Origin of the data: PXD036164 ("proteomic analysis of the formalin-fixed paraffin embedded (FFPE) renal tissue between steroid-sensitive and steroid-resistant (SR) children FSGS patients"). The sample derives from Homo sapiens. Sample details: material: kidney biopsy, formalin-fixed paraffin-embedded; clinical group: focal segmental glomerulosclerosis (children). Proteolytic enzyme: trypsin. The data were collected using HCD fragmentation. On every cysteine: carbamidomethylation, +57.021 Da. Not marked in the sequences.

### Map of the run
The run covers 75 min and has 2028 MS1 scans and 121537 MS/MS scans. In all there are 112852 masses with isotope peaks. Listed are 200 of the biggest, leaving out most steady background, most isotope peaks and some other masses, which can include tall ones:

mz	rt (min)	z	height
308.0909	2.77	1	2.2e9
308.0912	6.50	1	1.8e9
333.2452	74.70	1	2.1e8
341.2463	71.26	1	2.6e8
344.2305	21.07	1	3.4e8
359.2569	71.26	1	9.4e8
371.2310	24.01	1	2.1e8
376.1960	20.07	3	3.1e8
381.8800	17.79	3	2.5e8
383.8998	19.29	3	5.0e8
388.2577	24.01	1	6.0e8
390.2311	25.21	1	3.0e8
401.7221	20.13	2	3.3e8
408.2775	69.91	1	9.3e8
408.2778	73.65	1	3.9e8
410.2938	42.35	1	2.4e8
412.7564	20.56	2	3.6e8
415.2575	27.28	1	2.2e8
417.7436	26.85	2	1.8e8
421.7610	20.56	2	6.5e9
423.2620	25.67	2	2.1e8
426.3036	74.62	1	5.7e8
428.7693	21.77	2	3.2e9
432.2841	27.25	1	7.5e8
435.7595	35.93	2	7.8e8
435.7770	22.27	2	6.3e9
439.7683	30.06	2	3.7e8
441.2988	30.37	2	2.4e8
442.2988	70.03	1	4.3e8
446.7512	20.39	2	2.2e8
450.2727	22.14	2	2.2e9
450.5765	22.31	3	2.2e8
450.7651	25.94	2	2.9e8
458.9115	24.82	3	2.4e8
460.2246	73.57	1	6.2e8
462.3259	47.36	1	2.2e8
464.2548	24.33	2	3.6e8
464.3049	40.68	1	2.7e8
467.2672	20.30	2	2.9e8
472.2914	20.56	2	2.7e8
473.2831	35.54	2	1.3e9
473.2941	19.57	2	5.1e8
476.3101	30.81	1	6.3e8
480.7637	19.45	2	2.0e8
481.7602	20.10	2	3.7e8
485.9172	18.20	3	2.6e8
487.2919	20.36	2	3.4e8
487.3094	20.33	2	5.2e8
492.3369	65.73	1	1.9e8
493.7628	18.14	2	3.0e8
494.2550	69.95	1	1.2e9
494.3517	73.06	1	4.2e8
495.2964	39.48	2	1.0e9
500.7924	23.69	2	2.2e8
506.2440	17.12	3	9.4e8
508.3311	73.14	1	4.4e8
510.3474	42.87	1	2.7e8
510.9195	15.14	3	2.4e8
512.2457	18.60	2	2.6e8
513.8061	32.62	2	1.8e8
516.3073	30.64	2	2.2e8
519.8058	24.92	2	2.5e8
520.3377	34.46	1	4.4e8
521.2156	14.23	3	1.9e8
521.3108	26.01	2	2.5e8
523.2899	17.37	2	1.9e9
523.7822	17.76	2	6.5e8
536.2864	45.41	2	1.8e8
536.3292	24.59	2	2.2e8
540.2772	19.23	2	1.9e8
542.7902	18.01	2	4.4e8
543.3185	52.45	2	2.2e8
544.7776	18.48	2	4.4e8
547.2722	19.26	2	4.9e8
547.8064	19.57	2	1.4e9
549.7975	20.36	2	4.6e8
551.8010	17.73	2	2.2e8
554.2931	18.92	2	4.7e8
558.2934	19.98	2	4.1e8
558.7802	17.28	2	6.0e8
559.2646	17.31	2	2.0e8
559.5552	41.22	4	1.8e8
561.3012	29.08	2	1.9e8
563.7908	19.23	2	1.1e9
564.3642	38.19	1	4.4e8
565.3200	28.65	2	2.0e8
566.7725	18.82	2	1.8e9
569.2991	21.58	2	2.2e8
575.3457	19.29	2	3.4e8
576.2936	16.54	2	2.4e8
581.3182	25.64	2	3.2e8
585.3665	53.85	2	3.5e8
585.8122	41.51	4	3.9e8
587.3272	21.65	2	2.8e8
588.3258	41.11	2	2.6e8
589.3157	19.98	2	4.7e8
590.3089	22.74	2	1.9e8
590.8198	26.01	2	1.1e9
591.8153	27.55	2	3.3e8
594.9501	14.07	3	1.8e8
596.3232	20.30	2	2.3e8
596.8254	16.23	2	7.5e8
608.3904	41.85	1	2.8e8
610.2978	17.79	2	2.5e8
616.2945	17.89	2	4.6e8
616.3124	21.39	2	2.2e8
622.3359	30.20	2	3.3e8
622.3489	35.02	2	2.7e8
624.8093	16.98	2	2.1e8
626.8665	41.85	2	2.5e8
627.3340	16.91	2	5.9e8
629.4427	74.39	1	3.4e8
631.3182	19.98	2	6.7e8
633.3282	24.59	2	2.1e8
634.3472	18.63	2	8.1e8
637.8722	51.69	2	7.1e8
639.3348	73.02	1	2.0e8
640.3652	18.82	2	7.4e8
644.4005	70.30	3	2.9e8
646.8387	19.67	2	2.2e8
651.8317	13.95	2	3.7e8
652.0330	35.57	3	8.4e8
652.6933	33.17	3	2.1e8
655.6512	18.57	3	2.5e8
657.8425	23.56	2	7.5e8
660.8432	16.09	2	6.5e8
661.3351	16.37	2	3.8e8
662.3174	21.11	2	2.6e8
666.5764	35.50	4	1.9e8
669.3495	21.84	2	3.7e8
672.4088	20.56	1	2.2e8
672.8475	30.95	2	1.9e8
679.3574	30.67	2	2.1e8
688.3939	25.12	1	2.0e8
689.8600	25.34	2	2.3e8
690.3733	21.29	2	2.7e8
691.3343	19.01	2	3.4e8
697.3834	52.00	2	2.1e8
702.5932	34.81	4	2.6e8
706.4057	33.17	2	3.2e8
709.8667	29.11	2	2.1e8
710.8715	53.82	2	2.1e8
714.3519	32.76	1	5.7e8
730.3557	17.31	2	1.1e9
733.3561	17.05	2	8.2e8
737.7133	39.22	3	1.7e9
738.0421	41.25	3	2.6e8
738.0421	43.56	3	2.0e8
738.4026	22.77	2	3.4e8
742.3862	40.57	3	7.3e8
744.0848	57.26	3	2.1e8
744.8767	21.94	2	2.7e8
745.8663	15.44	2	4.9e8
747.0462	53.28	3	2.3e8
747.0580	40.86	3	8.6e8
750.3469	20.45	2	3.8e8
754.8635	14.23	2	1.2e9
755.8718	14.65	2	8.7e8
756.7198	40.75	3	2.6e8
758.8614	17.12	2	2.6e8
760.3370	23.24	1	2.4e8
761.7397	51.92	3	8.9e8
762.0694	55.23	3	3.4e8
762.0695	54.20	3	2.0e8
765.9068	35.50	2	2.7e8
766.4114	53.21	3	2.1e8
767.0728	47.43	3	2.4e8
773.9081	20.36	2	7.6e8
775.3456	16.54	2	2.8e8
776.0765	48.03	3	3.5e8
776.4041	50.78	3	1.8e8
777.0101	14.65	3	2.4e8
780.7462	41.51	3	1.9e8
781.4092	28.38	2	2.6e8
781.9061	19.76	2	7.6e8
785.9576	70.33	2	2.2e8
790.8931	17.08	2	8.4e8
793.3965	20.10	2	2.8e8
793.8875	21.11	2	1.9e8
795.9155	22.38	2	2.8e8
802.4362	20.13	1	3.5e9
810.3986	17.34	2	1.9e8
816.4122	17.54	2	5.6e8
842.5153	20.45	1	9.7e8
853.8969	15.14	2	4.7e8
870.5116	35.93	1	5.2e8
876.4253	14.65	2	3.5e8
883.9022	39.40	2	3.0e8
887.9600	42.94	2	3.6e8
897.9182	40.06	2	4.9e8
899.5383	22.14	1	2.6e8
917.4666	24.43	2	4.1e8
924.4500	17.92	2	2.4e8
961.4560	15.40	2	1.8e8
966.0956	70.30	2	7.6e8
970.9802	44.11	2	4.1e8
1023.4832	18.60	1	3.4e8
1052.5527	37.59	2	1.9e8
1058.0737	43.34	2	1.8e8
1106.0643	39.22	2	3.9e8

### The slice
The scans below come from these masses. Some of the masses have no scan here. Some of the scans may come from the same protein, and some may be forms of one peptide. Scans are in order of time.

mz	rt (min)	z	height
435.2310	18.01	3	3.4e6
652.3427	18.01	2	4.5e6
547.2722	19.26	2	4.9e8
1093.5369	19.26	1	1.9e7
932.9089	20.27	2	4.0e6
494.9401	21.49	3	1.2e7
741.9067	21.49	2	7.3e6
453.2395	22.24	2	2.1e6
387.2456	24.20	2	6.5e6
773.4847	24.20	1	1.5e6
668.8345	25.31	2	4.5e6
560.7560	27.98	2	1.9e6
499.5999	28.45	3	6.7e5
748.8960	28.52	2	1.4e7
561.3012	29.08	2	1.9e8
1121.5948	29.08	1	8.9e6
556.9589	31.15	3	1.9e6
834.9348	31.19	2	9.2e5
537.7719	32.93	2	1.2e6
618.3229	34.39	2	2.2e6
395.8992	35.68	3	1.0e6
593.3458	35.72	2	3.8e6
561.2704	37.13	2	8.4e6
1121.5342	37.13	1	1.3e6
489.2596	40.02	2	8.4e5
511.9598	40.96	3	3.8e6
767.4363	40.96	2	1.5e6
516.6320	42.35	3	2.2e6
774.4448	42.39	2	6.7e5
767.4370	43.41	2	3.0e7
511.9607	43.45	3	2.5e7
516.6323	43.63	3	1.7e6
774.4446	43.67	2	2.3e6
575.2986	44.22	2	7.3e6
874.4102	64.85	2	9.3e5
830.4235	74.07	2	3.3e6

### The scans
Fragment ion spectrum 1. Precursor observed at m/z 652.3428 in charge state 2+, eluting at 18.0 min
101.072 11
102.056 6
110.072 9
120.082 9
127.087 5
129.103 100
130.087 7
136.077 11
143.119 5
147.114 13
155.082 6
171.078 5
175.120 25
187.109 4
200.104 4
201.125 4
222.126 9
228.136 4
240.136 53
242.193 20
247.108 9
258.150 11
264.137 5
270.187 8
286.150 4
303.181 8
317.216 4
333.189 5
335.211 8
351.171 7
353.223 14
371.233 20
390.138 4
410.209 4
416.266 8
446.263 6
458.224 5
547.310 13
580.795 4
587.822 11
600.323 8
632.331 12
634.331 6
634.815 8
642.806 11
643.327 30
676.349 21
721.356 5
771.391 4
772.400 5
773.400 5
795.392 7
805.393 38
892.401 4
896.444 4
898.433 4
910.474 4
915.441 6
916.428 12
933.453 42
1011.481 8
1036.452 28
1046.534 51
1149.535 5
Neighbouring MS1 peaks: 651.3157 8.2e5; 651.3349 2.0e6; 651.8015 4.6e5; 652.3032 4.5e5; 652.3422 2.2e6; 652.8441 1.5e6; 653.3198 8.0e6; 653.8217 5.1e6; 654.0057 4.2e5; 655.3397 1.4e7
Putative peptide: EKLQEEMLQR
ID confidence: firm
Protein: Vimentin (VIM, P08670)
Interpreted peaks: 175.120 = y1 | 303.181 = y2 | 416.266 = y3 | 547.310 = y4 | 676.349 = y5 | 805.393 = y6 | 933.453 = y7 | 1046.534 = y8 | 587.822 = y9++ | 258.150 = b2 | 371.233 = b3 | 286.150 = y2-NH3 | 915.441 = y7-H2O | 916.428 = y7-NH3 | 458.224 = y7-H2O++ | 240.136 = b2-H2O | 353.223 = b3-H2O | 102.056 = a1 | 643.327 = prec-H2O++ | 390.138 = internal EEM | 101.072 = imm(Q)

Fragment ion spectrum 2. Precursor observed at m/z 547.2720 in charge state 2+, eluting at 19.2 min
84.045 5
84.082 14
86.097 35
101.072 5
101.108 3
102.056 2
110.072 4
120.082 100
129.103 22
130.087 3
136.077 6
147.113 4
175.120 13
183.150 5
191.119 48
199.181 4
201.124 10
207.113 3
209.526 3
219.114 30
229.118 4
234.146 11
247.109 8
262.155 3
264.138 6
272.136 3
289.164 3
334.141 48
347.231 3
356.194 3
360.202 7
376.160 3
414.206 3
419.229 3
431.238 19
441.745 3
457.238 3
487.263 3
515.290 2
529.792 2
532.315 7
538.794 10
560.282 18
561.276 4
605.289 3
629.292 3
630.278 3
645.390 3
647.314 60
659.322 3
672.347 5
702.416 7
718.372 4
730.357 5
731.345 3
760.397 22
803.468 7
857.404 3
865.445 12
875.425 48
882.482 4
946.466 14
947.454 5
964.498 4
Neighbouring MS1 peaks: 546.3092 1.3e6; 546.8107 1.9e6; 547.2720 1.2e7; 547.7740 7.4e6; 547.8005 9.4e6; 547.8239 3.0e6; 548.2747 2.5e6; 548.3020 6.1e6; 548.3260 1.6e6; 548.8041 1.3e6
Putative peptide: FADLSEAANR
ID confidence: firm
Protein: Vimentin (VIM, P08670)
Interpreted peaks: 175.120 = y1 | 289.164 = y2 | 360.202 = y3 | 431.238 = y4 | 560.282 = y5 | 647.314 = y6 | 760.397 = y7 | 875.425 = y8 | 946.466 = y9 | 219.114 = b2 | 334.141 = b3 | 272.136 = y2-NH3 | 191.119 = a2 | 201.124 = internal LS | 229.118 = internal DL | 84.045 = imm(E-H2O) | 86.097 = imm(L/I) | 102.056 = imm(E) | 120.082 = imm(F)
Another precursor seems to contribute: QYTGINAISK (2+), giving 147.113 = y1 | 234.146 = y2 | 347.231 = y3 | 532.315 = y5 | 702.416 = y7 | 803.468 = y8

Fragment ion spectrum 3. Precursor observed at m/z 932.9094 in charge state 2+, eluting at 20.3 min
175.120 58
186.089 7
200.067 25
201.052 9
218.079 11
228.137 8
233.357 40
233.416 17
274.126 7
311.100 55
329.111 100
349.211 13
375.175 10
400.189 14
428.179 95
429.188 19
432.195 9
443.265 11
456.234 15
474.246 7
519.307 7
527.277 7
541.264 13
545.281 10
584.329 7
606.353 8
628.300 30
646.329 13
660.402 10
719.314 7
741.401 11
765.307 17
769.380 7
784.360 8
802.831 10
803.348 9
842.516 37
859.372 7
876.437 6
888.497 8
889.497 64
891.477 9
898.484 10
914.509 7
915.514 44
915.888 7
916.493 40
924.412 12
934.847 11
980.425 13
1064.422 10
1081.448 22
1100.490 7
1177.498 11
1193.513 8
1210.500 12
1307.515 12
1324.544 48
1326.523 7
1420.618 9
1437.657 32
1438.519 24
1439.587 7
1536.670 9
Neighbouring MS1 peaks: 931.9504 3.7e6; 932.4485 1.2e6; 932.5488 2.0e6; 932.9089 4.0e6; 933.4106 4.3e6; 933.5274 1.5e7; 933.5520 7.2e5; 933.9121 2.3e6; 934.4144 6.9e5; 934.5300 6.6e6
Putative peptide: [Formyl]-DGQVINETSQHHDDLE
ID confidence: good
Protein: Vimentin (VIM, P08670)
Interpreted peaks: 765.307 = y6 | 980.425 = y8 | 1081.448 = y9 | 1210.500 = y10 | 1324.544 = y11 | 719.314 = y12++ | 1536.670 = y13 | 201.052 = b2 | 329.111 = b3 | 428.179 = b4 | 541.264 = b5 | 784.360 = b7 | 1100.490 = b10 | 802.831 = b14++ | 859.372 = b15++ | 1064.422 = y9-NH3 | 1307.515 = y11-NH3 | 1420.618 = y12-NH3 | 311.100 = b3-H2O

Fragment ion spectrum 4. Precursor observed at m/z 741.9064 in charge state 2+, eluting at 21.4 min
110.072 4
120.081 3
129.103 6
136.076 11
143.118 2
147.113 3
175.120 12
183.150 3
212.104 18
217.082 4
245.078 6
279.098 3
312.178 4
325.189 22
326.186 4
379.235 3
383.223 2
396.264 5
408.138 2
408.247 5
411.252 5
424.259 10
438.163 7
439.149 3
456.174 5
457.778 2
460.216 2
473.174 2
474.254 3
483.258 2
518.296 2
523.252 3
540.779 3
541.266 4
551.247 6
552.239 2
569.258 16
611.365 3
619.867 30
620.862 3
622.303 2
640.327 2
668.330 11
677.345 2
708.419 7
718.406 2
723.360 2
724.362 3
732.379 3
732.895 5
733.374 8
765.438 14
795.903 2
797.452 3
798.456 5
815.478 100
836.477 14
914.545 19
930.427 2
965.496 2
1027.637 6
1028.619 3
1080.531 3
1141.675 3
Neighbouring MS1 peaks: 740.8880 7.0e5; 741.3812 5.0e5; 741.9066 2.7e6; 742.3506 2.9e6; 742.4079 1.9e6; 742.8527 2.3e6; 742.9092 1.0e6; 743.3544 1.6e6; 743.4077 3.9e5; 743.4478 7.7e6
Putative peptide: EDPNLVPSISNK[Methyl]R
ID confidence: good
Protein: Cytochrome c oxidase subunit 5B, mitochondrial (COX5B, P10606)
Interpreted peaks: 175.120 = y1 | 815.478 = y7 | 408.247 = y7++ | 914.545 = y8 | 457.778 = y8++ | 1027.637 = y9 | 1141.675 = y10 | 619.867 = y11++ | 245.078 = b2 | 456.174 = b4 | 569.258 = b5 | 668.330 = b6 | 965.496 = b9 | 798.456 = y7-NH3 | 438.163 = b4-H2O | 439.149 = b4-NH3 | 551.247 = b5-H2O | 552.239 = b5-NH3 | 217.082 = a2 | 541.266 = a5 | 732.895 = prec-H2O++ | 212.104 = internal PN | 325.189 = internal PNL | 424.259 = internal PNLV

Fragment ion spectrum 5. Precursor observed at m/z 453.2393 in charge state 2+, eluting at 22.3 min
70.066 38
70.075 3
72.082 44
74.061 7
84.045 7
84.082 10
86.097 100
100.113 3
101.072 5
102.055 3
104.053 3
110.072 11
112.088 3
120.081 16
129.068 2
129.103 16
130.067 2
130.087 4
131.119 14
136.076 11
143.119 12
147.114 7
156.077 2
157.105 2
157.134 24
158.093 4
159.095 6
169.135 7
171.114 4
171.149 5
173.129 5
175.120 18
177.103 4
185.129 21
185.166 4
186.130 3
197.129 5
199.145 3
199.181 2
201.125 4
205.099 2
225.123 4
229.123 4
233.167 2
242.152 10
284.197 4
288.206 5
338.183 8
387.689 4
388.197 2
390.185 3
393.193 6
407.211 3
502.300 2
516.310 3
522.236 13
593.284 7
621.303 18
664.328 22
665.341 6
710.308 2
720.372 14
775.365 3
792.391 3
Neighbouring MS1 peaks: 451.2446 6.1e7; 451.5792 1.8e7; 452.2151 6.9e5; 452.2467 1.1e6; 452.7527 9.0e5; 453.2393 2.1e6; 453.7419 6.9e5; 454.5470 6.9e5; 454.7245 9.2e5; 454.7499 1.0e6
Putative peptide: LQAWMTR
ID confidence: firm
Protein: Sorting nexin-9 (SNX9, Q9Y5X1)
Interpreted peaks: 175.120 = y1 | 407.211 = y3 | 593.284 = y4 | 664.328 = y5 | 792.391 = y6 | 242.152 = b2 | 158.093 = y1-NH3 | 390.185 = y3-NH3 | 775.365 = y6-NH3 | 387.689 = y6-H2O++ | 225.123 = b2-NH3 | 74.061 = imm(T) | 84.045 = imm(Q-NH3) | 86.097 = imm(L/I) | 101.072 = imm(Q) | 104.053 = imm(M) | 112.088 = imm(R-NH3) | 159.095 = imm(W)

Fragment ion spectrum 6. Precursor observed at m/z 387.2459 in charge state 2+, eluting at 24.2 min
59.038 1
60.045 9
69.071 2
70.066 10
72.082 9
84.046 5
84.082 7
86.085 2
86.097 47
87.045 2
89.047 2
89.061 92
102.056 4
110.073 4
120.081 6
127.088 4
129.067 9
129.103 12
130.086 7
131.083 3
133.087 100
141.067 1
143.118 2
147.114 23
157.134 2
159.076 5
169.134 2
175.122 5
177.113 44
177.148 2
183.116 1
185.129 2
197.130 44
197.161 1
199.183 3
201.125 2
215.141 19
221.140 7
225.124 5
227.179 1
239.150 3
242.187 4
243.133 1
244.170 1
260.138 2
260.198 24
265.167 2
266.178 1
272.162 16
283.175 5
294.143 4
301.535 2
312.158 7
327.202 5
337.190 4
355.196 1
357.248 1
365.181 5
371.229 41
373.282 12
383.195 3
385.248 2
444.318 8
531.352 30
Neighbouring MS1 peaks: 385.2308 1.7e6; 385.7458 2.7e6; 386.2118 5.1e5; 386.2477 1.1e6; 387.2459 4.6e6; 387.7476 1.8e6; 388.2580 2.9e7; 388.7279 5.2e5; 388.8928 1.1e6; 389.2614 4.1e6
Putative peptide: EISAILK
ID confidence: good
Protein: Carboxymethylenebutenolidase homolog (CMBL, Q96DG6) (or a close relative)
Interpreted peaks: 147.114 = y1 | 260.198 = y2 | 373.282 = y3 | 444.318 = y4 | 531.352 = y5 | 266.178 = y5++ | 243.133 = b2 | 129.103 = y1-H2O | 130.086 = y1-NH3 | 242.187 = y2-H2O | 225.124 = b2-H2O | 312.158 = b3-H2O | 383.195 = b4-H2O | 102.056 = a1 | 215.141 = a2 | 272.162 = internal ISA | 385.248 = internal ISAI | 60.045 = imm(S) | 84.046 = imm(E-H2O) | 84.082 = imm(K-NH3) | 86.097 = imm(L/I)

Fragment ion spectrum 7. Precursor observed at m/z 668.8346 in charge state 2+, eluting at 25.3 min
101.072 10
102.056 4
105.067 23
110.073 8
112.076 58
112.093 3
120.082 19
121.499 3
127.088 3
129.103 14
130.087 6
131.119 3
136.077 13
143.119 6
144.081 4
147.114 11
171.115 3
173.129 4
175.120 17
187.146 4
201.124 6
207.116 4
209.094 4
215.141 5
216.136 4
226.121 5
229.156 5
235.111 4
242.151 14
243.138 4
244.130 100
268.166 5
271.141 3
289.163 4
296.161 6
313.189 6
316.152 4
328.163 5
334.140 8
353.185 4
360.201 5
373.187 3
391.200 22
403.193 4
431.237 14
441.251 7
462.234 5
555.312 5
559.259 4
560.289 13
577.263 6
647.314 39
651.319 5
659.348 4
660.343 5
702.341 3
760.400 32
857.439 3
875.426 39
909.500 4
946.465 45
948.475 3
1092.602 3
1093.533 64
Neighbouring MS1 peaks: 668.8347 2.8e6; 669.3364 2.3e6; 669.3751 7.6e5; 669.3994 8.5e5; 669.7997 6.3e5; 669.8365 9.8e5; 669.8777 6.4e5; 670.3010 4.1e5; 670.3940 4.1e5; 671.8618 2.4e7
Relative to scan 2, the neutral mass is about 243.13 Da heavier. Recurring here: that scan's y1, y2, y3, y4, y6, y7, y8 and y9. Moved by the same mass: scan 2's b2 to 462.234 (b4 here), b3 to 577.263 (b5 here).
Putative peptide: SK[Formyl]FADLSEAANR
ID confidence: fair
Also possible: [Formyl]-SKFADLSEAANR, speculative
These differ only in where the modification sits.
Protein: Vimentin (VIM, P08670)
Interpreted peaks (top candidate): 175.120 = y1 | 289.163 = y2 | 360.201 = y3 | 431.237 = y4 | 647.314 = y6 | 760.400 = y7 | 875.426 = y8 | 946.465 = y9 | 1093.533 = y10 | 244.130 = b2 | 391.200 = b3 | 462.234 = b4 | 577.263 = b5 | 226.121 = b2-H2O | 373.187 = b3-H2O | 559.259 = b5-H2O | 216.136 = a2 | 173.129 = internal LS-CO | 201.124 = internal LS | 316.152 = internal DLS | 334.140 = internal FAD | 102.056 = imm(E) | 120.082 = imm(F)

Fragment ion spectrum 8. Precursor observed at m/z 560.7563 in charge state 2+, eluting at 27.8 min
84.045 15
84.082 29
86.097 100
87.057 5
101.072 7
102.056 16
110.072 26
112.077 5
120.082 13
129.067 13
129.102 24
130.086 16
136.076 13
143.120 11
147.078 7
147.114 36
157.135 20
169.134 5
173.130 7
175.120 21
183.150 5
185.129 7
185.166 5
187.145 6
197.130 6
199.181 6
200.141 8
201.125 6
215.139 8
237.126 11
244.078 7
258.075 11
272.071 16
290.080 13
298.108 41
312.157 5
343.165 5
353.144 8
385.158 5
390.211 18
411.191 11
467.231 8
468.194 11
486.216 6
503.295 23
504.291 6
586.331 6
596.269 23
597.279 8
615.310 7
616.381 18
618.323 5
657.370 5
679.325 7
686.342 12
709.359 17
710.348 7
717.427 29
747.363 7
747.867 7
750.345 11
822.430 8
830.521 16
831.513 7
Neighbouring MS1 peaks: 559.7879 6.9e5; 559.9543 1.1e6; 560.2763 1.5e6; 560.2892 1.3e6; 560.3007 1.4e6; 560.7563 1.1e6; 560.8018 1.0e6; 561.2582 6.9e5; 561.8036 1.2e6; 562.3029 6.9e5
Putative peptide: unidentified

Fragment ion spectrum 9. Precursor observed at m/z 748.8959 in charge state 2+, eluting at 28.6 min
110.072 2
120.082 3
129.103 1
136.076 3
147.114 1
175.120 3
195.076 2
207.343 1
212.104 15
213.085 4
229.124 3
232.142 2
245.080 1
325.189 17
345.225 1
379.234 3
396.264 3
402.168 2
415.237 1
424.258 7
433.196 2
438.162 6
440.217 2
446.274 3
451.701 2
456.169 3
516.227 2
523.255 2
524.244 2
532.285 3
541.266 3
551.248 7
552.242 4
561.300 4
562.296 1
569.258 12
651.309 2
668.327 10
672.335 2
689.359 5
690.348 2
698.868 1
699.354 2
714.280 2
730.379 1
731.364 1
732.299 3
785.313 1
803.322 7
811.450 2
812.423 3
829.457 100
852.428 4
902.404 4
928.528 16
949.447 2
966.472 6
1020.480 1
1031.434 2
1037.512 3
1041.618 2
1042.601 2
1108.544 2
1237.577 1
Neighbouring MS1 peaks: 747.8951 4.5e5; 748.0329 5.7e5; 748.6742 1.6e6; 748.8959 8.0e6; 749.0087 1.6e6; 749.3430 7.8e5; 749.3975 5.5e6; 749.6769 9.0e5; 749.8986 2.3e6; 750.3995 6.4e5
Relative to scan 4, the neutral mass is about 13.98 Da heavier. Recurring here: that scan's b2, b4, b5, b6 and y1. Shifted by that mass, divided by the ion's charge: that scan's y7 to 829.457, y7++ to 415.237, y8 to 928.528, y9 to 1041.618.
Putative peptide: EDPNLVPSISNK[Formyl]R
ID confidence: good
Protein: Cytochrome c oxidase subunit 5B, mitochondrial (COX5B, P10606)
Interpreted peaks: 175.120 = y1 | 532.285 = y4 | 829.457 = y7 | 415.237 = y7++ | 928.528 = y8 | 1041.618 = y9 | 245.080 = b2 | 456.169 = b4 | 569.258 = b5 | 668.327 = b6 | 852.428 = b8 | 811.450 = y7-H2O | 812.423 = y7-NH3 | 438.162 = b4-H2O | 551.248 = b5-H2O | 552.242 = b5-NH3 | 651.309 = b6-NH3 | 541.266 = a5 | 212.104 = internal PN | 325.189 = internal PNL | 424.258 = internal PNLV | 440.217 = internal DPNL

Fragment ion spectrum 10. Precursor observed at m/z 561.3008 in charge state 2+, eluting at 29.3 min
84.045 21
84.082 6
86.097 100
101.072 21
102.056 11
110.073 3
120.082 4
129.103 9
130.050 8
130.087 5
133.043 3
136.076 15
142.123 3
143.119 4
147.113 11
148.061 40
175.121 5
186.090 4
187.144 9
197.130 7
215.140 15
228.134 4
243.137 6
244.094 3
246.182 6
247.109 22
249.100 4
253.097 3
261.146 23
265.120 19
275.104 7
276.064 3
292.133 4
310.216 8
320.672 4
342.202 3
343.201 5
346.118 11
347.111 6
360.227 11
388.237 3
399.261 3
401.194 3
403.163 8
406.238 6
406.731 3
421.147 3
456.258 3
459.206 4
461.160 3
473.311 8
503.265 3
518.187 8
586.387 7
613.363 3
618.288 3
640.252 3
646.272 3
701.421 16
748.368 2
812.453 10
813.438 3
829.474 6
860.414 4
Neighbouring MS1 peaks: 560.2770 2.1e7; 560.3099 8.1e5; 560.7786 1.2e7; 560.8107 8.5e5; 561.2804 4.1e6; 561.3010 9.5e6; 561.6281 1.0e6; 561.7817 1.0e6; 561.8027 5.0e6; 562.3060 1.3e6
Putative peptide: EYQDLLNVK
ID confidence: firm
Protein: Vimentin (VIM, P08670) (or a close relative)
Interpreted peaks: 147.113 = y1 | 246.182 = y2 | 360.227 = y3 | 473.311 = y4 | 586.387 = y5 | 701.421 = y6 | 829.474 = y7 | 129.103 = y1-H2O | 130.087 = y1-NH3 | 343.201 = y3-NH3 | 342.202 = y6-H2O++ | 812.453 = y7-NH3 | 406.238 = y7-H2O++ | 406.731 = y7-NH3++ | 275.104 = b2-H2O | 403.163 = b3-H2O | 518.187 = b4-H2O | 102.056 = a1 | 265.120 = a2 | 228.134 = internal LN | 244.094 = internal QD | 292.133 = internal YQ | 84.045 = imm(E-H2O) | 84.082 = imm(K-NH3) | 86.097 = imm(L/I) | 101.072 = imm(Q) | 136.076 = imm(Y)

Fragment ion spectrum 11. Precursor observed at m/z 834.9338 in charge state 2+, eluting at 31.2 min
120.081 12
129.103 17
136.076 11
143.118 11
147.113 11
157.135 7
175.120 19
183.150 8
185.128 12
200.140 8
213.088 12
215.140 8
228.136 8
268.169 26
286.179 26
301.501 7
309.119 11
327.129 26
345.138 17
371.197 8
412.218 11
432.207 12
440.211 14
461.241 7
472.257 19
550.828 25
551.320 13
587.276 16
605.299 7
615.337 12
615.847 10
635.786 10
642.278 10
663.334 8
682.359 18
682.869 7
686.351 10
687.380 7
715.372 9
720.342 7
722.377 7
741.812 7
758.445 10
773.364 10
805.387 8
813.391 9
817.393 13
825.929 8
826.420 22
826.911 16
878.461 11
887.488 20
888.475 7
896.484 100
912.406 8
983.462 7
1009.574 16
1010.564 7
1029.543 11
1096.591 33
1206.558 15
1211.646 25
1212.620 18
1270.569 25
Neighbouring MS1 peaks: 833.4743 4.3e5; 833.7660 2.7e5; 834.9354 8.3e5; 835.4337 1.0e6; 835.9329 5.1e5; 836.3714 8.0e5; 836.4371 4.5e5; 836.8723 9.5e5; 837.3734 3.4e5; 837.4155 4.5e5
Putative peptide: ETNLDSLPLVDTHSK
ID confidence: firm
Protein: Vimentin (VIM, P08670)
Interpreted peaks: 147.113 = y1 | 371.197 = y3 | 472.257 = y4 | 587.276 = y5 | 686.351 = y6 | 896.484 = y8 | 1009.574 = y9 | 1096.591 = y10 | 1211.646 = y11 | 345.138 = b3 | 773.364 = b7 | 129.103 = y1-H2O | 878.461 = y8-H2O | 213.088 = b2-H2O | 327.129 = b3-H2O | 440.211 = b4-H2O | 642.278 = b6-H2O | 825.929 = prec-H2O++ | 826.420 = prec-NH3++ | 200.140 = internal NL-CO | 228.136 = internal NL

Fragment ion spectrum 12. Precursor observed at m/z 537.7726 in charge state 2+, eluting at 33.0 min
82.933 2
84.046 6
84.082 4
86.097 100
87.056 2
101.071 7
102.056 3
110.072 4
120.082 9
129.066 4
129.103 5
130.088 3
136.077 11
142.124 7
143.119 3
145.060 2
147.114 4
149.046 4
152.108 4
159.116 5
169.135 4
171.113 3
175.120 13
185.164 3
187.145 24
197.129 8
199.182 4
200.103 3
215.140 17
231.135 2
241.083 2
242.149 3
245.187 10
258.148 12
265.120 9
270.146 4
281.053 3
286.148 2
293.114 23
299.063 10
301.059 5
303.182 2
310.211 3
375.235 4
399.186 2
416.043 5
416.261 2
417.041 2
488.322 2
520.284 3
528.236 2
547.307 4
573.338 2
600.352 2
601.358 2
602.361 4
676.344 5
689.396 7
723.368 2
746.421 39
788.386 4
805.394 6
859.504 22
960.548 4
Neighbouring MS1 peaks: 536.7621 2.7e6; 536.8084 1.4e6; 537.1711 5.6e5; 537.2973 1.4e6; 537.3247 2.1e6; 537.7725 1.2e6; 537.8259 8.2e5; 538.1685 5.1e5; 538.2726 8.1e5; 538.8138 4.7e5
Relative to scan 1, the neutral mass is about 229.14 Da lighter. The peaks in common include that scan's y1, y2, y3, y4, y5 and y6.
Putative peptide: [Formyl]-LQEEMLQR
ID confidence: fair
Protein: Vimentin (VIM, P08670), if the peptide is right
Interpreted peaks: 175.120 = y1 | 303.182 = y2 | 416.261 = y3 | 547.307 = y4 | 676.344 = y5 | 805.394 = y6 | 270.146 = b2 | 399.186 = b3 | 528.236 = b4 | 286.148 = y2-NH3 | 242.149 = a2 | 84.046 = imm(E-H2O) | 86.097 = imm(L/I) | 101.071 = imm(Q) | 102.056 = imm(E)

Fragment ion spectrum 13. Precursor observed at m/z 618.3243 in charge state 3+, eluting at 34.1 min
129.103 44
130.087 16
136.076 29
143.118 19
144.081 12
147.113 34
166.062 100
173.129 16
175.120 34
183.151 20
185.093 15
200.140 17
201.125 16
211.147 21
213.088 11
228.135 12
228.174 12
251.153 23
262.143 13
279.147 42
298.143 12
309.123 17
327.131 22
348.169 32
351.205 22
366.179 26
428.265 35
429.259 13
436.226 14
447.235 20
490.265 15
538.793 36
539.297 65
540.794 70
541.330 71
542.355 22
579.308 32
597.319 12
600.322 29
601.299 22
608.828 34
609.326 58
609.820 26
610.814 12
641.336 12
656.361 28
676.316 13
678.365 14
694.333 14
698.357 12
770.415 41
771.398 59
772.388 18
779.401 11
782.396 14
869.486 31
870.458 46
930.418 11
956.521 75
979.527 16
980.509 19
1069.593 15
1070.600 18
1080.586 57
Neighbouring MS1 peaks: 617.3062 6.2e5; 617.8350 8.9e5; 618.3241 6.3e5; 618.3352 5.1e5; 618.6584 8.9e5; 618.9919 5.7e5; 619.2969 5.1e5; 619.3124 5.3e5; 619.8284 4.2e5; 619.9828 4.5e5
Putative peptide: ETNLDSLPLVDTHSK[Formyl]R
ID confidence: speculative
Protein: Vimentin (VIM, P08670), if the peptide is right
Interpreted peaks: 175.120 = y1 | 870.458 = y7 | 1080.586 = y9 | 540.794 = y9++ | 698.357 = y12++ | 213.088 = b2-H2O | 327.131 = b3-H2O

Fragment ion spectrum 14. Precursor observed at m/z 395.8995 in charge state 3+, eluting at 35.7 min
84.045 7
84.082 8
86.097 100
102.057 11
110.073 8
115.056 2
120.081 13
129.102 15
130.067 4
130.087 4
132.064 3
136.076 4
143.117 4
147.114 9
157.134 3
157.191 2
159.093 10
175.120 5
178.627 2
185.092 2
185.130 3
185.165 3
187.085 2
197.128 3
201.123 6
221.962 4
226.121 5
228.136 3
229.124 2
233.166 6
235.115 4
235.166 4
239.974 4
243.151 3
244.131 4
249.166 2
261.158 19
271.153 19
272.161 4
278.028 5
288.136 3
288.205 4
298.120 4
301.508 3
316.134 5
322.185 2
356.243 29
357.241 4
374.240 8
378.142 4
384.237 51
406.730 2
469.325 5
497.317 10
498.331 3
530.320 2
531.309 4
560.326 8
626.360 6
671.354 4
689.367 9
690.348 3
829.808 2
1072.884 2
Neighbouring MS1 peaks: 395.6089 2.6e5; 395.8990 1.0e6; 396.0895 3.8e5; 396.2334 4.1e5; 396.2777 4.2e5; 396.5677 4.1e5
Putative peptide: RNLIEWLNK
ID confidence: firm
Protein: Carboxymethylenebutenolidase homolog (CMBL, Q96DG6)
Interpreted peaks: 147.114 = y1 | 261.158 = y2 | 374.240 = y3 | 560.326 = y4 | 689.367 = y5 | 271.153 = b2 | 384.237 = b3 | 497.317 = b4 | 249.166 = b4++ | 626.360 = b5 | 406.730 = b6++ | 129.102 = y1-H2O | 130.087 = y1-NH3 | 244.131 = y2-NH3 | 671.354 = y5-H2O | 356.243 = a3 | 469.325 = a4 | 228.136 = internal NL | 84.045 = imm(E-H2O) | 84.082 = imm(K-NH3) | 86.097 = imm(L/I) | 102.057 = imm(E) | 159.093 = imm(W)

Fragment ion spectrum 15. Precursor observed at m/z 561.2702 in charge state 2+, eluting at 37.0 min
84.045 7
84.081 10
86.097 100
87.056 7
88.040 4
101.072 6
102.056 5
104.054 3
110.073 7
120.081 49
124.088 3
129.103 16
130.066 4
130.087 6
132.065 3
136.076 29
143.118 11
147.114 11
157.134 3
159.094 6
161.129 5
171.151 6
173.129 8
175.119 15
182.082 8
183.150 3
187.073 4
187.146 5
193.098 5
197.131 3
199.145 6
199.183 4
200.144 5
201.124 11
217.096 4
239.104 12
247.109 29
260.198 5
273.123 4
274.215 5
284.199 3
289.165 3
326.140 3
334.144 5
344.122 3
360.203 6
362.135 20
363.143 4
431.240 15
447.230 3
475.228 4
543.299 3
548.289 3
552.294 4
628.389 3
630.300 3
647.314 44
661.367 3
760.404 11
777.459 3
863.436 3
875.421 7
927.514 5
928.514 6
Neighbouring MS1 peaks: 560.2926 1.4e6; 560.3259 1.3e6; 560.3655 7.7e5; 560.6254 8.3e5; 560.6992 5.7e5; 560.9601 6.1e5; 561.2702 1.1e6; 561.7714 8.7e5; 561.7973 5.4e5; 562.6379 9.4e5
Relative to scan 2, the neutral mass is about 28.00 Da heavier. Recurring here: that scan's y1, y2, y3, y4, y6, y7 and y8. Shifted by that mass: scan 2's b2 to 247.109, b3 to 362.135.
Putative peptide: [Formyl]-FADLSEAANR
ID confidence: good
Protein: Vimentin (VIM, P08670)
Interpreted peaks: 175.119 = y1 | 289.165 = y2 | 360.203 = y3 | 431.240 = y4 | 647.314 = y6 | 760.404 = y7 | 875.421 = y8 | 247.109 = b2 | 362.135 = b3 | 475.228 = b4 | 630.300 = y6-NH3 | 344.122 = b3-H2O | 334.144 = a3 | 447.230 = a4 | 173.129 = internal LS-CO | 187.073 = internal AD | 201.124 = internal LS | 84.045 = imm(E-H2O) | 86.097 = imm(L/I) | 87.056 = imm(N) | 88.040 = imm(D) | 102.056 = imm(E) | 120.081 = imm(F)

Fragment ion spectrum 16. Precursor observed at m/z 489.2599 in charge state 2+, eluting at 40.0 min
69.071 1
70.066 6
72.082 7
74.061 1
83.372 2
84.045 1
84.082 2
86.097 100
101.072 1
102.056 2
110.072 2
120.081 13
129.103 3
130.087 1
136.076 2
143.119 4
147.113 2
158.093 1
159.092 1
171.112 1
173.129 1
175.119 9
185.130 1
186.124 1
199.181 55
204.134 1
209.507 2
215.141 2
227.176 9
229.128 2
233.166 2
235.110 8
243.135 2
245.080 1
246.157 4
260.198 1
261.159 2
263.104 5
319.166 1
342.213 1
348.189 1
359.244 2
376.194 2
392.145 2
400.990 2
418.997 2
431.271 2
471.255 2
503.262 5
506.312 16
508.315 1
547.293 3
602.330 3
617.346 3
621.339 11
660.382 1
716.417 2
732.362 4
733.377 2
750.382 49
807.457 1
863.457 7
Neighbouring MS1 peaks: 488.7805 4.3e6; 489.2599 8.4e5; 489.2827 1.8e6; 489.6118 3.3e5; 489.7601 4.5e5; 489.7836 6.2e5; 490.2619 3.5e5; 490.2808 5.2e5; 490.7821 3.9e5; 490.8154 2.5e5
Putative peptide: [Formyl]-SFLVGEAAR
ID confidence: speculative
Protein: Peroxisomal acyl-coenzyme A oxidase 1 (ACOX1, Q15067), if the peptide is right
Interpreted peaks: 175.119 = y1 | 246.157 = y2 | 503.262 = y5 | 602.330 = y6 | 263.104 = b2 | 376.194 = b3 | 732.362 = b7 | 158.093 = y1-NH3 | 229.128 = y2-NH3 | 235.110 = a2 | 72.082 = imm(V) | 84.045 = imm(E-H2O) | 86.097 = imm(L/I) | 102.056 = imm(E) | 120.081 = imm(F)

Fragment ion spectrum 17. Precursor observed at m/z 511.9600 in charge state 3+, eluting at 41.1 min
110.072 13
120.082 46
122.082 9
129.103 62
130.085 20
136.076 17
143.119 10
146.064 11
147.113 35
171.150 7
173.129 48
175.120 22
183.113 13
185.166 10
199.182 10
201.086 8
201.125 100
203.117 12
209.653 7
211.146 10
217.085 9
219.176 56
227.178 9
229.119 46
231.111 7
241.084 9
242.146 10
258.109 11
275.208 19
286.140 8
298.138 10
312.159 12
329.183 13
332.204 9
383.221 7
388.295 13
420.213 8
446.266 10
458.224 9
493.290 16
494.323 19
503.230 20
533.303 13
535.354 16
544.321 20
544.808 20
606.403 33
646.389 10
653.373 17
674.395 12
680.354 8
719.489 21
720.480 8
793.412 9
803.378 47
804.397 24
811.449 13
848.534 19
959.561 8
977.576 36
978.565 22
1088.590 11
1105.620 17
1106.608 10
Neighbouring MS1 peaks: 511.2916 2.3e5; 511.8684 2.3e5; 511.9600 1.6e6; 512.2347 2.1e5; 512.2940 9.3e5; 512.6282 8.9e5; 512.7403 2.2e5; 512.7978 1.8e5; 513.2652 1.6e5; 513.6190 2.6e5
Putative peptide: VESLQEEIAFLKK
ID confidence: firm
Protein: Vimentin (VIM, P08670)
Interpreted peaks: 147.113 = y1 | 275.208 = y2 | 388.295 = y3 | 535.354 = y4 | 606.403 = y5 | 719.489 = y6 | 848.534 = y7 | 977.576 = y8 | 1105.620 = y9 | 653.373 = y11++ | 229.119 = b2 | 129.103 = y1-H2O | 130.085 = y1-NH3 | 959.561 = y8-H2O | 1088.590 = y9-NH3 | 544.321 = y9-H2O++ | 544.808 = y9-NH3++ | 298.138 = b3-H2O | 201.125 = a2 | 217.085 = internal ES | 258.109 = internal QE | 329.183 = internal SLQ | 458.224 = internal ESLQ | 120.082 = imm(F)

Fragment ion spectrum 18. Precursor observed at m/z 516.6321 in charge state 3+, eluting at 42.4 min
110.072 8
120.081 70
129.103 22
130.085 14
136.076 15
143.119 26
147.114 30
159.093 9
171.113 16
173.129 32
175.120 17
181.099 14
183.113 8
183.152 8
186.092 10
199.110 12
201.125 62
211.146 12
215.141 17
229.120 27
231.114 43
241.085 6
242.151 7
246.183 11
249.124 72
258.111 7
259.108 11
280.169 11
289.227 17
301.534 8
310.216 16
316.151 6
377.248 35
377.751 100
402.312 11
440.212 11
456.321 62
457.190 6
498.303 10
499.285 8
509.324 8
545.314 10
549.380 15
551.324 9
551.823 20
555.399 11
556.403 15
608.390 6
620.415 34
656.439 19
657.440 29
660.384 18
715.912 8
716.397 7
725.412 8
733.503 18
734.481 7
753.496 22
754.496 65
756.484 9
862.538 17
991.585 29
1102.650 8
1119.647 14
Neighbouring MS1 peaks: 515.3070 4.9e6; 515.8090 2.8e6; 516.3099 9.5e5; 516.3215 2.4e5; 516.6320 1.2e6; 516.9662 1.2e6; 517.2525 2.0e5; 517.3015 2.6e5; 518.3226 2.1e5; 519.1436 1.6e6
Against scan 17, this peptide measures about 14.02 Da heavier. Recurring here: that scan's b2 and y1. Moved by the same mass: that scan's y2 to 289.227, y3 to 402.312, y4 to 549.380, y5 to 620.415, y6 to 733.503.
Putative peptide: VESLQEEIAFLK[Methyl]K
ID confidence: good
Protein: Vimentin (VIM, P08670)
Interpreted peaks: 147.114 = y1 | 289.227 = y2 | 402.312 = y3 | 549.380 = y4 | 620.415 = y5 | 733.503 = y6 | 862.538 = y7 | 991.585 = y8 | 1119.647 = y9 | 660.384 = y11++ | 229.120 = b2 | 316.151 = b3 | 129.103 = y1-H2O | 130.085 = y1-NH3 | 551.324 = y9-H2O++ | 715.912 = y12-H2O++ | 716.397 = y12-NH3++ | 201.125 = a2 | 120.081 = imm(F)

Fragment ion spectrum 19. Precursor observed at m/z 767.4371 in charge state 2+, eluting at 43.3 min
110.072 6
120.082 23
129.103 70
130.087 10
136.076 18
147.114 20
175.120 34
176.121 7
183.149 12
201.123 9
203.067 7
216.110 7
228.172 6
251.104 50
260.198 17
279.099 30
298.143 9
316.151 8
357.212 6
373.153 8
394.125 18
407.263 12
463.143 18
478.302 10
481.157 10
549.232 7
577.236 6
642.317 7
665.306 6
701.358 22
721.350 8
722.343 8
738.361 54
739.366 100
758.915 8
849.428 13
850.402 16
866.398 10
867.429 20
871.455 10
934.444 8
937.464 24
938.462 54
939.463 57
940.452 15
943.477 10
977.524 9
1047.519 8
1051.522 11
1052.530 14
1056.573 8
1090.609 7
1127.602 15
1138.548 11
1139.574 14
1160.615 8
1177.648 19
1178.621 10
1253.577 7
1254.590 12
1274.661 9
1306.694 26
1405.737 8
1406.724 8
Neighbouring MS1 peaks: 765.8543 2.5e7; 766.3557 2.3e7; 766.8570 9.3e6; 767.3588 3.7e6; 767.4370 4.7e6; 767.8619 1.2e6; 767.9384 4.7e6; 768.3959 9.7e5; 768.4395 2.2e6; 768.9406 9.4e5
Putative peptide: KVESLQEEIAFLK
ID confidence: firm
Protein: Vimentin (VIM, P08670)
Interpreted peaks: 147.114 = y1 | 260.198 = y2 | 407.263 = y3 | 478.302 = y4 | 977.524 = y8 | 1090.609 = y9 | 1177.648 = y10 | 1306.694 = y11 | 1405.737 = y12 | 228.172 = b2 | 357.212 = b3 | 943.477 = b8 | 1056.573 = b9 | 1127.602 = b10 | 1274.661 = b11 | 129.103 = y1-H2O | 130.087 = y1-NH3 | 1160.615 = y10-NH3 | 758.915 = prec-NH3++ | 316.151 = internal VES | 120.082 = imm(F)

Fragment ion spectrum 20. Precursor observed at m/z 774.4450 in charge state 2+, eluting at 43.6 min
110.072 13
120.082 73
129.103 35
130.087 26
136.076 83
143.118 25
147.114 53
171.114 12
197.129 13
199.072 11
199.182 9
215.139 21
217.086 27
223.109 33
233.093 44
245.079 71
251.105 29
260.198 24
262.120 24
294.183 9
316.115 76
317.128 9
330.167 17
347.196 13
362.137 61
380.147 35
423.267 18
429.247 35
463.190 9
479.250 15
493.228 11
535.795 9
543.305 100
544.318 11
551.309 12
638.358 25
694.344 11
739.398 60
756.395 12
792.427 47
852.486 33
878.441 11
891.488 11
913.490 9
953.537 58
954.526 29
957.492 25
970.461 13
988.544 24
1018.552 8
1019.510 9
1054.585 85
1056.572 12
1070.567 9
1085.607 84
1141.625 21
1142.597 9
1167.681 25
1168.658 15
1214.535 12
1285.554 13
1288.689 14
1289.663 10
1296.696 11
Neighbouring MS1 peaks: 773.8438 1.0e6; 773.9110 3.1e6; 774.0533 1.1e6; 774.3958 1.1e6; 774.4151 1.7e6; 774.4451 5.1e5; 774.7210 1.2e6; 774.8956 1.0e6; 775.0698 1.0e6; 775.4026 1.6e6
Putative peptide: K[Methyl]VESLQEEIAFLK
ID confidence: speculative
Protein: Vimentin (VIM, P08670), if the peptide is right
Interpreted peaks: 147.114 = y1 | 260.198 = y2 | 957.492 = b8 | 479.250 = b8++ | 1070.567 = b9 | 535.795 = b9++ | 1141.625 = b10 | 1288.689 = b11 | 129.103 = y1-H2O | 130.087 = y1-NH3 | 1289.663 = y11-NH3 | 120.082 = imm(F)

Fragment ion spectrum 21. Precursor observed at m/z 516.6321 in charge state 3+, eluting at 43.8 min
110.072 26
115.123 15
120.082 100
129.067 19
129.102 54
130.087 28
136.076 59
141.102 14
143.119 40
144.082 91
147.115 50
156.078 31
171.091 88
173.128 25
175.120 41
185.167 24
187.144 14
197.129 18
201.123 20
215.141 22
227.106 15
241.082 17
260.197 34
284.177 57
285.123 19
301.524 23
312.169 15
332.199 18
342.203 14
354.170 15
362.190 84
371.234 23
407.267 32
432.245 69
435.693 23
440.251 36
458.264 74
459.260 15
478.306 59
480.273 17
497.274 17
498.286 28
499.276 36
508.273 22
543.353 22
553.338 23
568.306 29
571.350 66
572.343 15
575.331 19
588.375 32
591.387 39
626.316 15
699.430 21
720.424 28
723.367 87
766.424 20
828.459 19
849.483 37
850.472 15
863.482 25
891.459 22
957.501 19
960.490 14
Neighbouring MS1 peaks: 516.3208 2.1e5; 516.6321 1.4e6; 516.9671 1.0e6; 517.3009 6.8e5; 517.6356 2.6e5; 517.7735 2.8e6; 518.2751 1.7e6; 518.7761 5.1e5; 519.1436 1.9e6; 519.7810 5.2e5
Compared with scan 19, this peptide measures about 14.01 Da heavier. Shared peaks include that scan's y1, y2, y3 and y4. Shifted by that mass: that scan's b3 to 371.234, b8 to 957.501.
Putative peptide: K[Methyl]VESLQEEIAFLK
ID confidence: good
Protein: Vimentin (VIM, P08670)
Interpreted peaks: 147.115 = y1 | 260.197 = y2 | 407.267 = y3 | 478.306 = y4 | 591.387 = y5 | 720.424 = y6 | 849.483 = y7 | 371.234 = b3 | 458.264 = b4 | 571.350 = b5 | 828.459 = b7 | 957.501 = b8 | 129.102 = y1-H2O | 130.087 = y1-NH3 | 960.490 = y8-NH3 | 480.273 = y8-H2O++ | 440.251 = b4-H2O | 553.338 = b5-H2O | 115.123 = a1 | 543.353 = a5 | 332.199 = internal IAF | 120.082 = imm(F)

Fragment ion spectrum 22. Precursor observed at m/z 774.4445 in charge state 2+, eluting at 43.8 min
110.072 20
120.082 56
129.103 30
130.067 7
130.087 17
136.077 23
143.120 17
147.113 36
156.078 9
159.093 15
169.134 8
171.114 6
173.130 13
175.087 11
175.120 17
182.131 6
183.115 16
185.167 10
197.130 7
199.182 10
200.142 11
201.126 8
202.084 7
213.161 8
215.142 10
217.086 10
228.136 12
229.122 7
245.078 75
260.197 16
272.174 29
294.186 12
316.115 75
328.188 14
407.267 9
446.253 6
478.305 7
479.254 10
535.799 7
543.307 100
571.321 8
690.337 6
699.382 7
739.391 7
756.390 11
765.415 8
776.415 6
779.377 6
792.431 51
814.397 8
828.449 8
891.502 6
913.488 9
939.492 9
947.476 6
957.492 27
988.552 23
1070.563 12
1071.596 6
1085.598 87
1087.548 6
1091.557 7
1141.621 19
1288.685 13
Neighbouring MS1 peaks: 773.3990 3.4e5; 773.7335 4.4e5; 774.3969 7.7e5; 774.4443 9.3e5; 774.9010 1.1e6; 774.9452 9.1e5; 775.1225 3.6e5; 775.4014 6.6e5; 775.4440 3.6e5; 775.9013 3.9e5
Same neutral mass as scan 21, in a different charge state and at about the same time. The peaks in common include that scan's b7, b8, y1, y2, y3 and y4.
Putative peptide: K[Methyl]VESLQEEIAFLK
ID confidence: fair
Also possible: KVE[Methyl]SLQEEIAFLK, speculative; KVESLQE[Methyl]EIAFLK, speculative
These differ only in where the modification sits.
Protein: Vimentin (VIM, P08670)
Interpreted peaks (top candidate): 147.113 = y1 | 260.197 = y2 | 407.267 = y3 | 478.305 = y4 | 828.449 = b7 | 957.492 = b8 | 479.254 = b8++ | 1070.563 = b9 | 535.799 = b9++ | 1141.621 = b10 | 1288.685 = b11 | 129.103 = y1-H2O | 130.087 = y1-NH3 | 939.492 = b8-H2O | 120.082 = imm(F)

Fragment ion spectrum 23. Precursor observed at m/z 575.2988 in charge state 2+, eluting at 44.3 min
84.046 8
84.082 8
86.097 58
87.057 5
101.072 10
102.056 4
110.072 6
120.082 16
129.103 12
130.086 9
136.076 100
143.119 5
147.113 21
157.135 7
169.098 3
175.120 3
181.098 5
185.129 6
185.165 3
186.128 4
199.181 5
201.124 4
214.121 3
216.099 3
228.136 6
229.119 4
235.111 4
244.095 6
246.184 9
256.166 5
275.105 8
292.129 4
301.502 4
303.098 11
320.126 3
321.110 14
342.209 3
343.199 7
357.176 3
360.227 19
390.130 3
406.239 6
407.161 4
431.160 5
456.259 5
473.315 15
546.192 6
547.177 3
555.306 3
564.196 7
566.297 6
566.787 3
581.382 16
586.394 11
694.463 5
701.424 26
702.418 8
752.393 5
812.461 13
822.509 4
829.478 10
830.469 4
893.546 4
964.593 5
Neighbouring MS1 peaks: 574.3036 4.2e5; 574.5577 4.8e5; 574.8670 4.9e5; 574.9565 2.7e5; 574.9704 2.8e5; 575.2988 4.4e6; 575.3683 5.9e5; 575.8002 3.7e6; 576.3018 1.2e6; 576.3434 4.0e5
Compared with scan 10, the neutral mass is about 28.00 Da heavier. Recurring here: scan 10's y1, y2, y3, y4, y5, y6 and y7.
Putative peptide: [Formyl]-EYQDLLNVK
ID confidence: fair
Protein: Vimentin (VIM, P08670) (or a close relative), if the peptide is right
Interpreted peaks: 147.113 = y1 | 246.184 = y2 | 360.227 = y3 | 473.315 = y4 | 586.394 = y5 | 701.424 = y6 | 829.478 = y7 | 321.110 = b2 | 564.196 = b4 | 129.103 = y1-H2O | 130.086 = y1-NH3 | 343.199 = y3-NH3 | 342.209 = y6-H2O++ | 812.461 = y7-NH3 | 406.239 = y7-H2O++ | 303.098 = b2-H2O | 431.160 = b3-H2O | 546.192 = b4-H2O | 566.297 = prec-H2O++ | 566.787 = prec-NH3++ | 201.124 = internal DL-CO | 214.121 = internal NV | 216.099 = internal QD-CO | 228.136 = internal LN | 229.119 = internal DL | 244.095 = internal QD | 292.129 = internal YQ | 357.176 = internal QDL | 407.161 = internal YQD | 84.046 = imm(E-H2O) | 84.082 = imm(K-NH3) | 86.097 = imm(L/I) | 87.057 = imm(N) | 101.072 = imm(Q) | 102.056 = imm(E) | 136.076 = imm(Y)

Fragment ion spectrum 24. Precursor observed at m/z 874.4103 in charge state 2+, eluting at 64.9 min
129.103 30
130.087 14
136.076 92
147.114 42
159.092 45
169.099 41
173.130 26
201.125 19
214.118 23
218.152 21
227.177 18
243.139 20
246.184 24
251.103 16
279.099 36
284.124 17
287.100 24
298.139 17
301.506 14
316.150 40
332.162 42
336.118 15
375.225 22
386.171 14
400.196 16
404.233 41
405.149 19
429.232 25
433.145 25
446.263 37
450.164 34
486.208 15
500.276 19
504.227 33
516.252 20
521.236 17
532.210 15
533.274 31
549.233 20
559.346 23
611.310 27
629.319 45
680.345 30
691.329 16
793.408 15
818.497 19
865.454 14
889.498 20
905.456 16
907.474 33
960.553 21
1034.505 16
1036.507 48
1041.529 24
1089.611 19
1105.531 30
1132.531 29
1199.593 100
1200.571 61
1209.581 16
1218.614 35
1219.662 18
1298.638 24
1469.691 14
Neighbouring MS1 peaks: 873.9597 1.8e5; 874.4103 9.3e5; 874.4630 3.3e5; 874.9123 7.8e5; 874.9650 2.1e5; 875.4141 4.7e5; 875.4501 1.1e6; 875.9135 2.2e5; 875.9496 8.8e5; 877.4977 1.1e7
Putative peptide: YDGNVYENLFEWAK
ID confidence: firm
Protein: Peroxisomal acyl-coenzyme A oxidase 1 (ACOX1, Q15067)
Interpreted peaks: 147.114 = y1 | 218.152 = y2 | 404.233 = y3 | 533.274 = y4 | 680.345 = y5 | 907.474 = y7 | 1036.507 = y8 | 1199.593 = y9 | 1298.638 = y10 | 1469.691 = y12 | 279.099 = b2 | 336.118 = b3 | 450.164 = b4 | 549.233 = b5 | 129.103 = y1-H2O | 130.087 = y1-NH3 | 201.125 = y2-NH3 | 516.252 = y4-NH3 | 433.145 = b4-NH3 | 532.210 = b5-NH3 | 251.103 = a2 | 521.236 = a5 | 214.118 = internal NV | 287.100 = internal DGN | 386.171 = internal DGNV | 136.076 = imm(Y) | 159.092 = imm(W)

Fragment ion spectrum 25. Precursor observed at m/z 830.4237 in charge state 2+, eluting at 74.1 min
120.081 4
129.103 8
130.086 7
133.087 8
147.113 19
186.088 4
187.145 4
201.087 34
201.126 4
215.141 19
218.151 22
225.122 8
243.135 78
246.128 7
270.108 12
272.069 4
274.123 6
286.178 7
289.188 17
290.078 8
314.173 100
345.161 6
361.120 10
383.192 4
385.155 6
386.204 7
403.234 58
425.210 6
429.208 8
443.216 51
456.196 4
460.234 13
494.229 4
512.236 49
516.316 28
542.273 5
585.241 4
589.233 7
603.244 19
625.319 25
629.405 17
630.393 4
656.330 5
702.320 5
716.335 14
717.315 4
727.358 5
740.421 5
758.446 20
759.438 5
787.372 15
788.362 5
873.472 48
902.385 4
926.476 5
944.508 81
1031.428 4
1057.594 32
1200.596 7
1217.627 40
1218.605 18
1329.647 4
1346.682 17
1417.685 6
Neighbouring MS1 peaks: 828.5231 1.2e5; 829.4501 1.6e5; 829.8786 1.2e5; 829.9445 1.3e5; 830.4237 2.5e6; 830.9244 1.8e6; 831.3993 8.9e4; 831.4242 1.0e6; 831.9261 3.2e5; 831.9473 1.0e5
Putative peptide: [Formyl]-TIAECLADELINAAK
ID confidence: good
Protein: Small ribosomal subunit protein uS7 (RPS5, P46782)
Interpreted peaks: 147.113 = y1 | 218.151 = y2 | 289.188 = y3 | 403.234 = y4 | 516.316 = y5 | 629.405 = y6 | 758.446 = y7 | 873.472 = y8 | 944.508 = y9 | 1057.594 = y10 | 1217.627 = y11 | 1346.682 = y12 | 243.135 = b2 | 314.173 = b3 | 443.216 = b4 | 603.244 = b5 | 716.335 = b6 | 787.372 = b7 | 902.385 = b8 | 1031.428 = b9 | 129.103 = y1-H2O | 130.086 = y1-NH3 | 201.126 = y2-NH3 | 386.204 = y4-NH3 | 1200.596 = y11-NH3 | 1329.647 = y12-NH3 | 225.122 = b2-H2O | 425.210 = b4-H2O | 585.241 = b5-H2O | 215.141 = a2 | 286.178 = a3 | 186.088 = internal NA | 201.087 = internal AE | 246.128 = internal CL-CO | 274.123 = internal CL | 345.161 = internal CLA | 361.120 = internal AEC

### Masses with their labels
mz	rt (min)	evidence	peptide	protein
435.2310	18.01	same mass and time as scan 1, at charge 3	EKLQEEMLQR	VIM
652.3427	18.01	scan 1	EKLQEEMLQR	VIM
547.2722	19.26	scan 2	FADLSEAANR	VIM
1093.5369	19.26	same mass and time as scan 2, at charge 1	FADLSEAANR	VIM
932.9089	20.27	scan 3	[Formyl]-DGQVINETSQHHDDLE	VIM
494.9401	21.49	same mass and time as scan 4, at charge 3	EDPNLVPSISNK[Methyl]R	COX5B
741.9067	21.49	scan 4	EDPNLVPSISNK[Methyl]R	COX5B
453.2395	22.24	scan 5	LQAWMTR	SNX9
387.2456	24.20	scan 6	EISAILK	CMBL (or a close relative)
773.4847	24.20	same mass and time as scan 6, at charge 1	EISAILK	CMBL (or a close relative)
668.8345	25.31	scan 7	SK[Formyl]FADLSEAANR (site uncertain)	VIM
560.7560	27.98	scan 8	unknown	-
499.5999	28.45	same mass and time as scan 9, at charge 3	EDPNLVPSISNK[Formyl]R	COX5B
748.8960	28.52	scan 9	EDPNLVPSISNK[Formyl]R	COX5B
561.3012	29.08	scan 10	EYQDLLNVK	VIM (or a close relative)
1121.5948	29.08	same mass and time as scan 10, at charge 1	EYQDLLNVK	VIM (or a close relative)
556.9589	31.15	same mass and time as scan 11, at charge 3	ETNLDSLPLVDTHSK	VIM
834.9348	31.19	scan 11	ETNLDSLPLVDTHSK	VIM
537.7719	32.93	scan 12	[Formyl]-LQEEMLQR (uncertain)	VIM, if the peptide is right
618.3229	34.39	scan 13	ETNLDSLPLVDTHSK[Formyl]R (only a guess)	VIM, if the peptide is right
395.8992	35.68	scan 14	RNLIEWLNK	CMBL
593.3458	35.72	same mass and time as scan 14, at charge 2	RNLIEWLNK	CMBL
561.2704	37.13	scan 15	[Formyl]-FADLSEAANR	VIM
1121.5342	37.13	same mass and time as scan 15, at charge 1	[Formyl]-FADLSEAANR	VIM
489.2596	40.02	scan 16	[Formyl]-SFLVGEAAR (only a guess)	ACOX1, if the peptide is right
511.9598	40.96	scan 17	VESLQEEIAFLKK	VIM
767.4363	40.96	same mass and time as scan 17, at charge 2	VESLQEEIAFLKK	VIM
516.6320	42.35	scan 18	VESLQEEIAFLK[Methyl]K	VIM
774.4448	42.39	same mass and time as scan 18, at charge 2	VESLQEEIAFLK[Methyl]K	VIM
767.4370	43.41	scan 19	KVESLQEEIAFLK	VIM
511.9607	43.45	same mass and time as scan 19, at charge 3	KVESLQEEIAFLK	VIM
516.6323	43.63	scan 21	K[Methyl]VESLQEEIAFLK	VIM
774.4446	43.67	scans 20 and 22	K[Methyl]VESLQEEIAFLK (site uncertain)	VIM
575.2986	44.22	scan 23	[Formyl]-EYQDLLNVK (uncertain)	VIM (or a close relative), if the peptide is right
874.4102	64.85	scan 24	YDGNVYENLFEWAK	ACOX1
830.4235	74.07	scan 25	[Formyl]-TIAECLADELINAAK	RPS5

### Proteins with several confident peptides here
- Scans 1, 2, 3, 7, 10, 11, 15, 17, 18, 19, 21 and 22: 8 peptides of Vimentin (VIM, P08670). These scans cover residues 187-196, 223-236, 293-304, 382-390, 425-439 and 451-466 of its 466 residues. 1 of the peptides could also come from a close relative. Scans 12, 13, 20 and 23 may belong here too.
- Scans 6 and 14: 2 peptides of Carboxymethylenebutenolidase homolog (CMBL, Q96DG6). These scans cover residues 109-115 and 235-243 of its 245 residues. 1 of the peptides could also come from a close relative.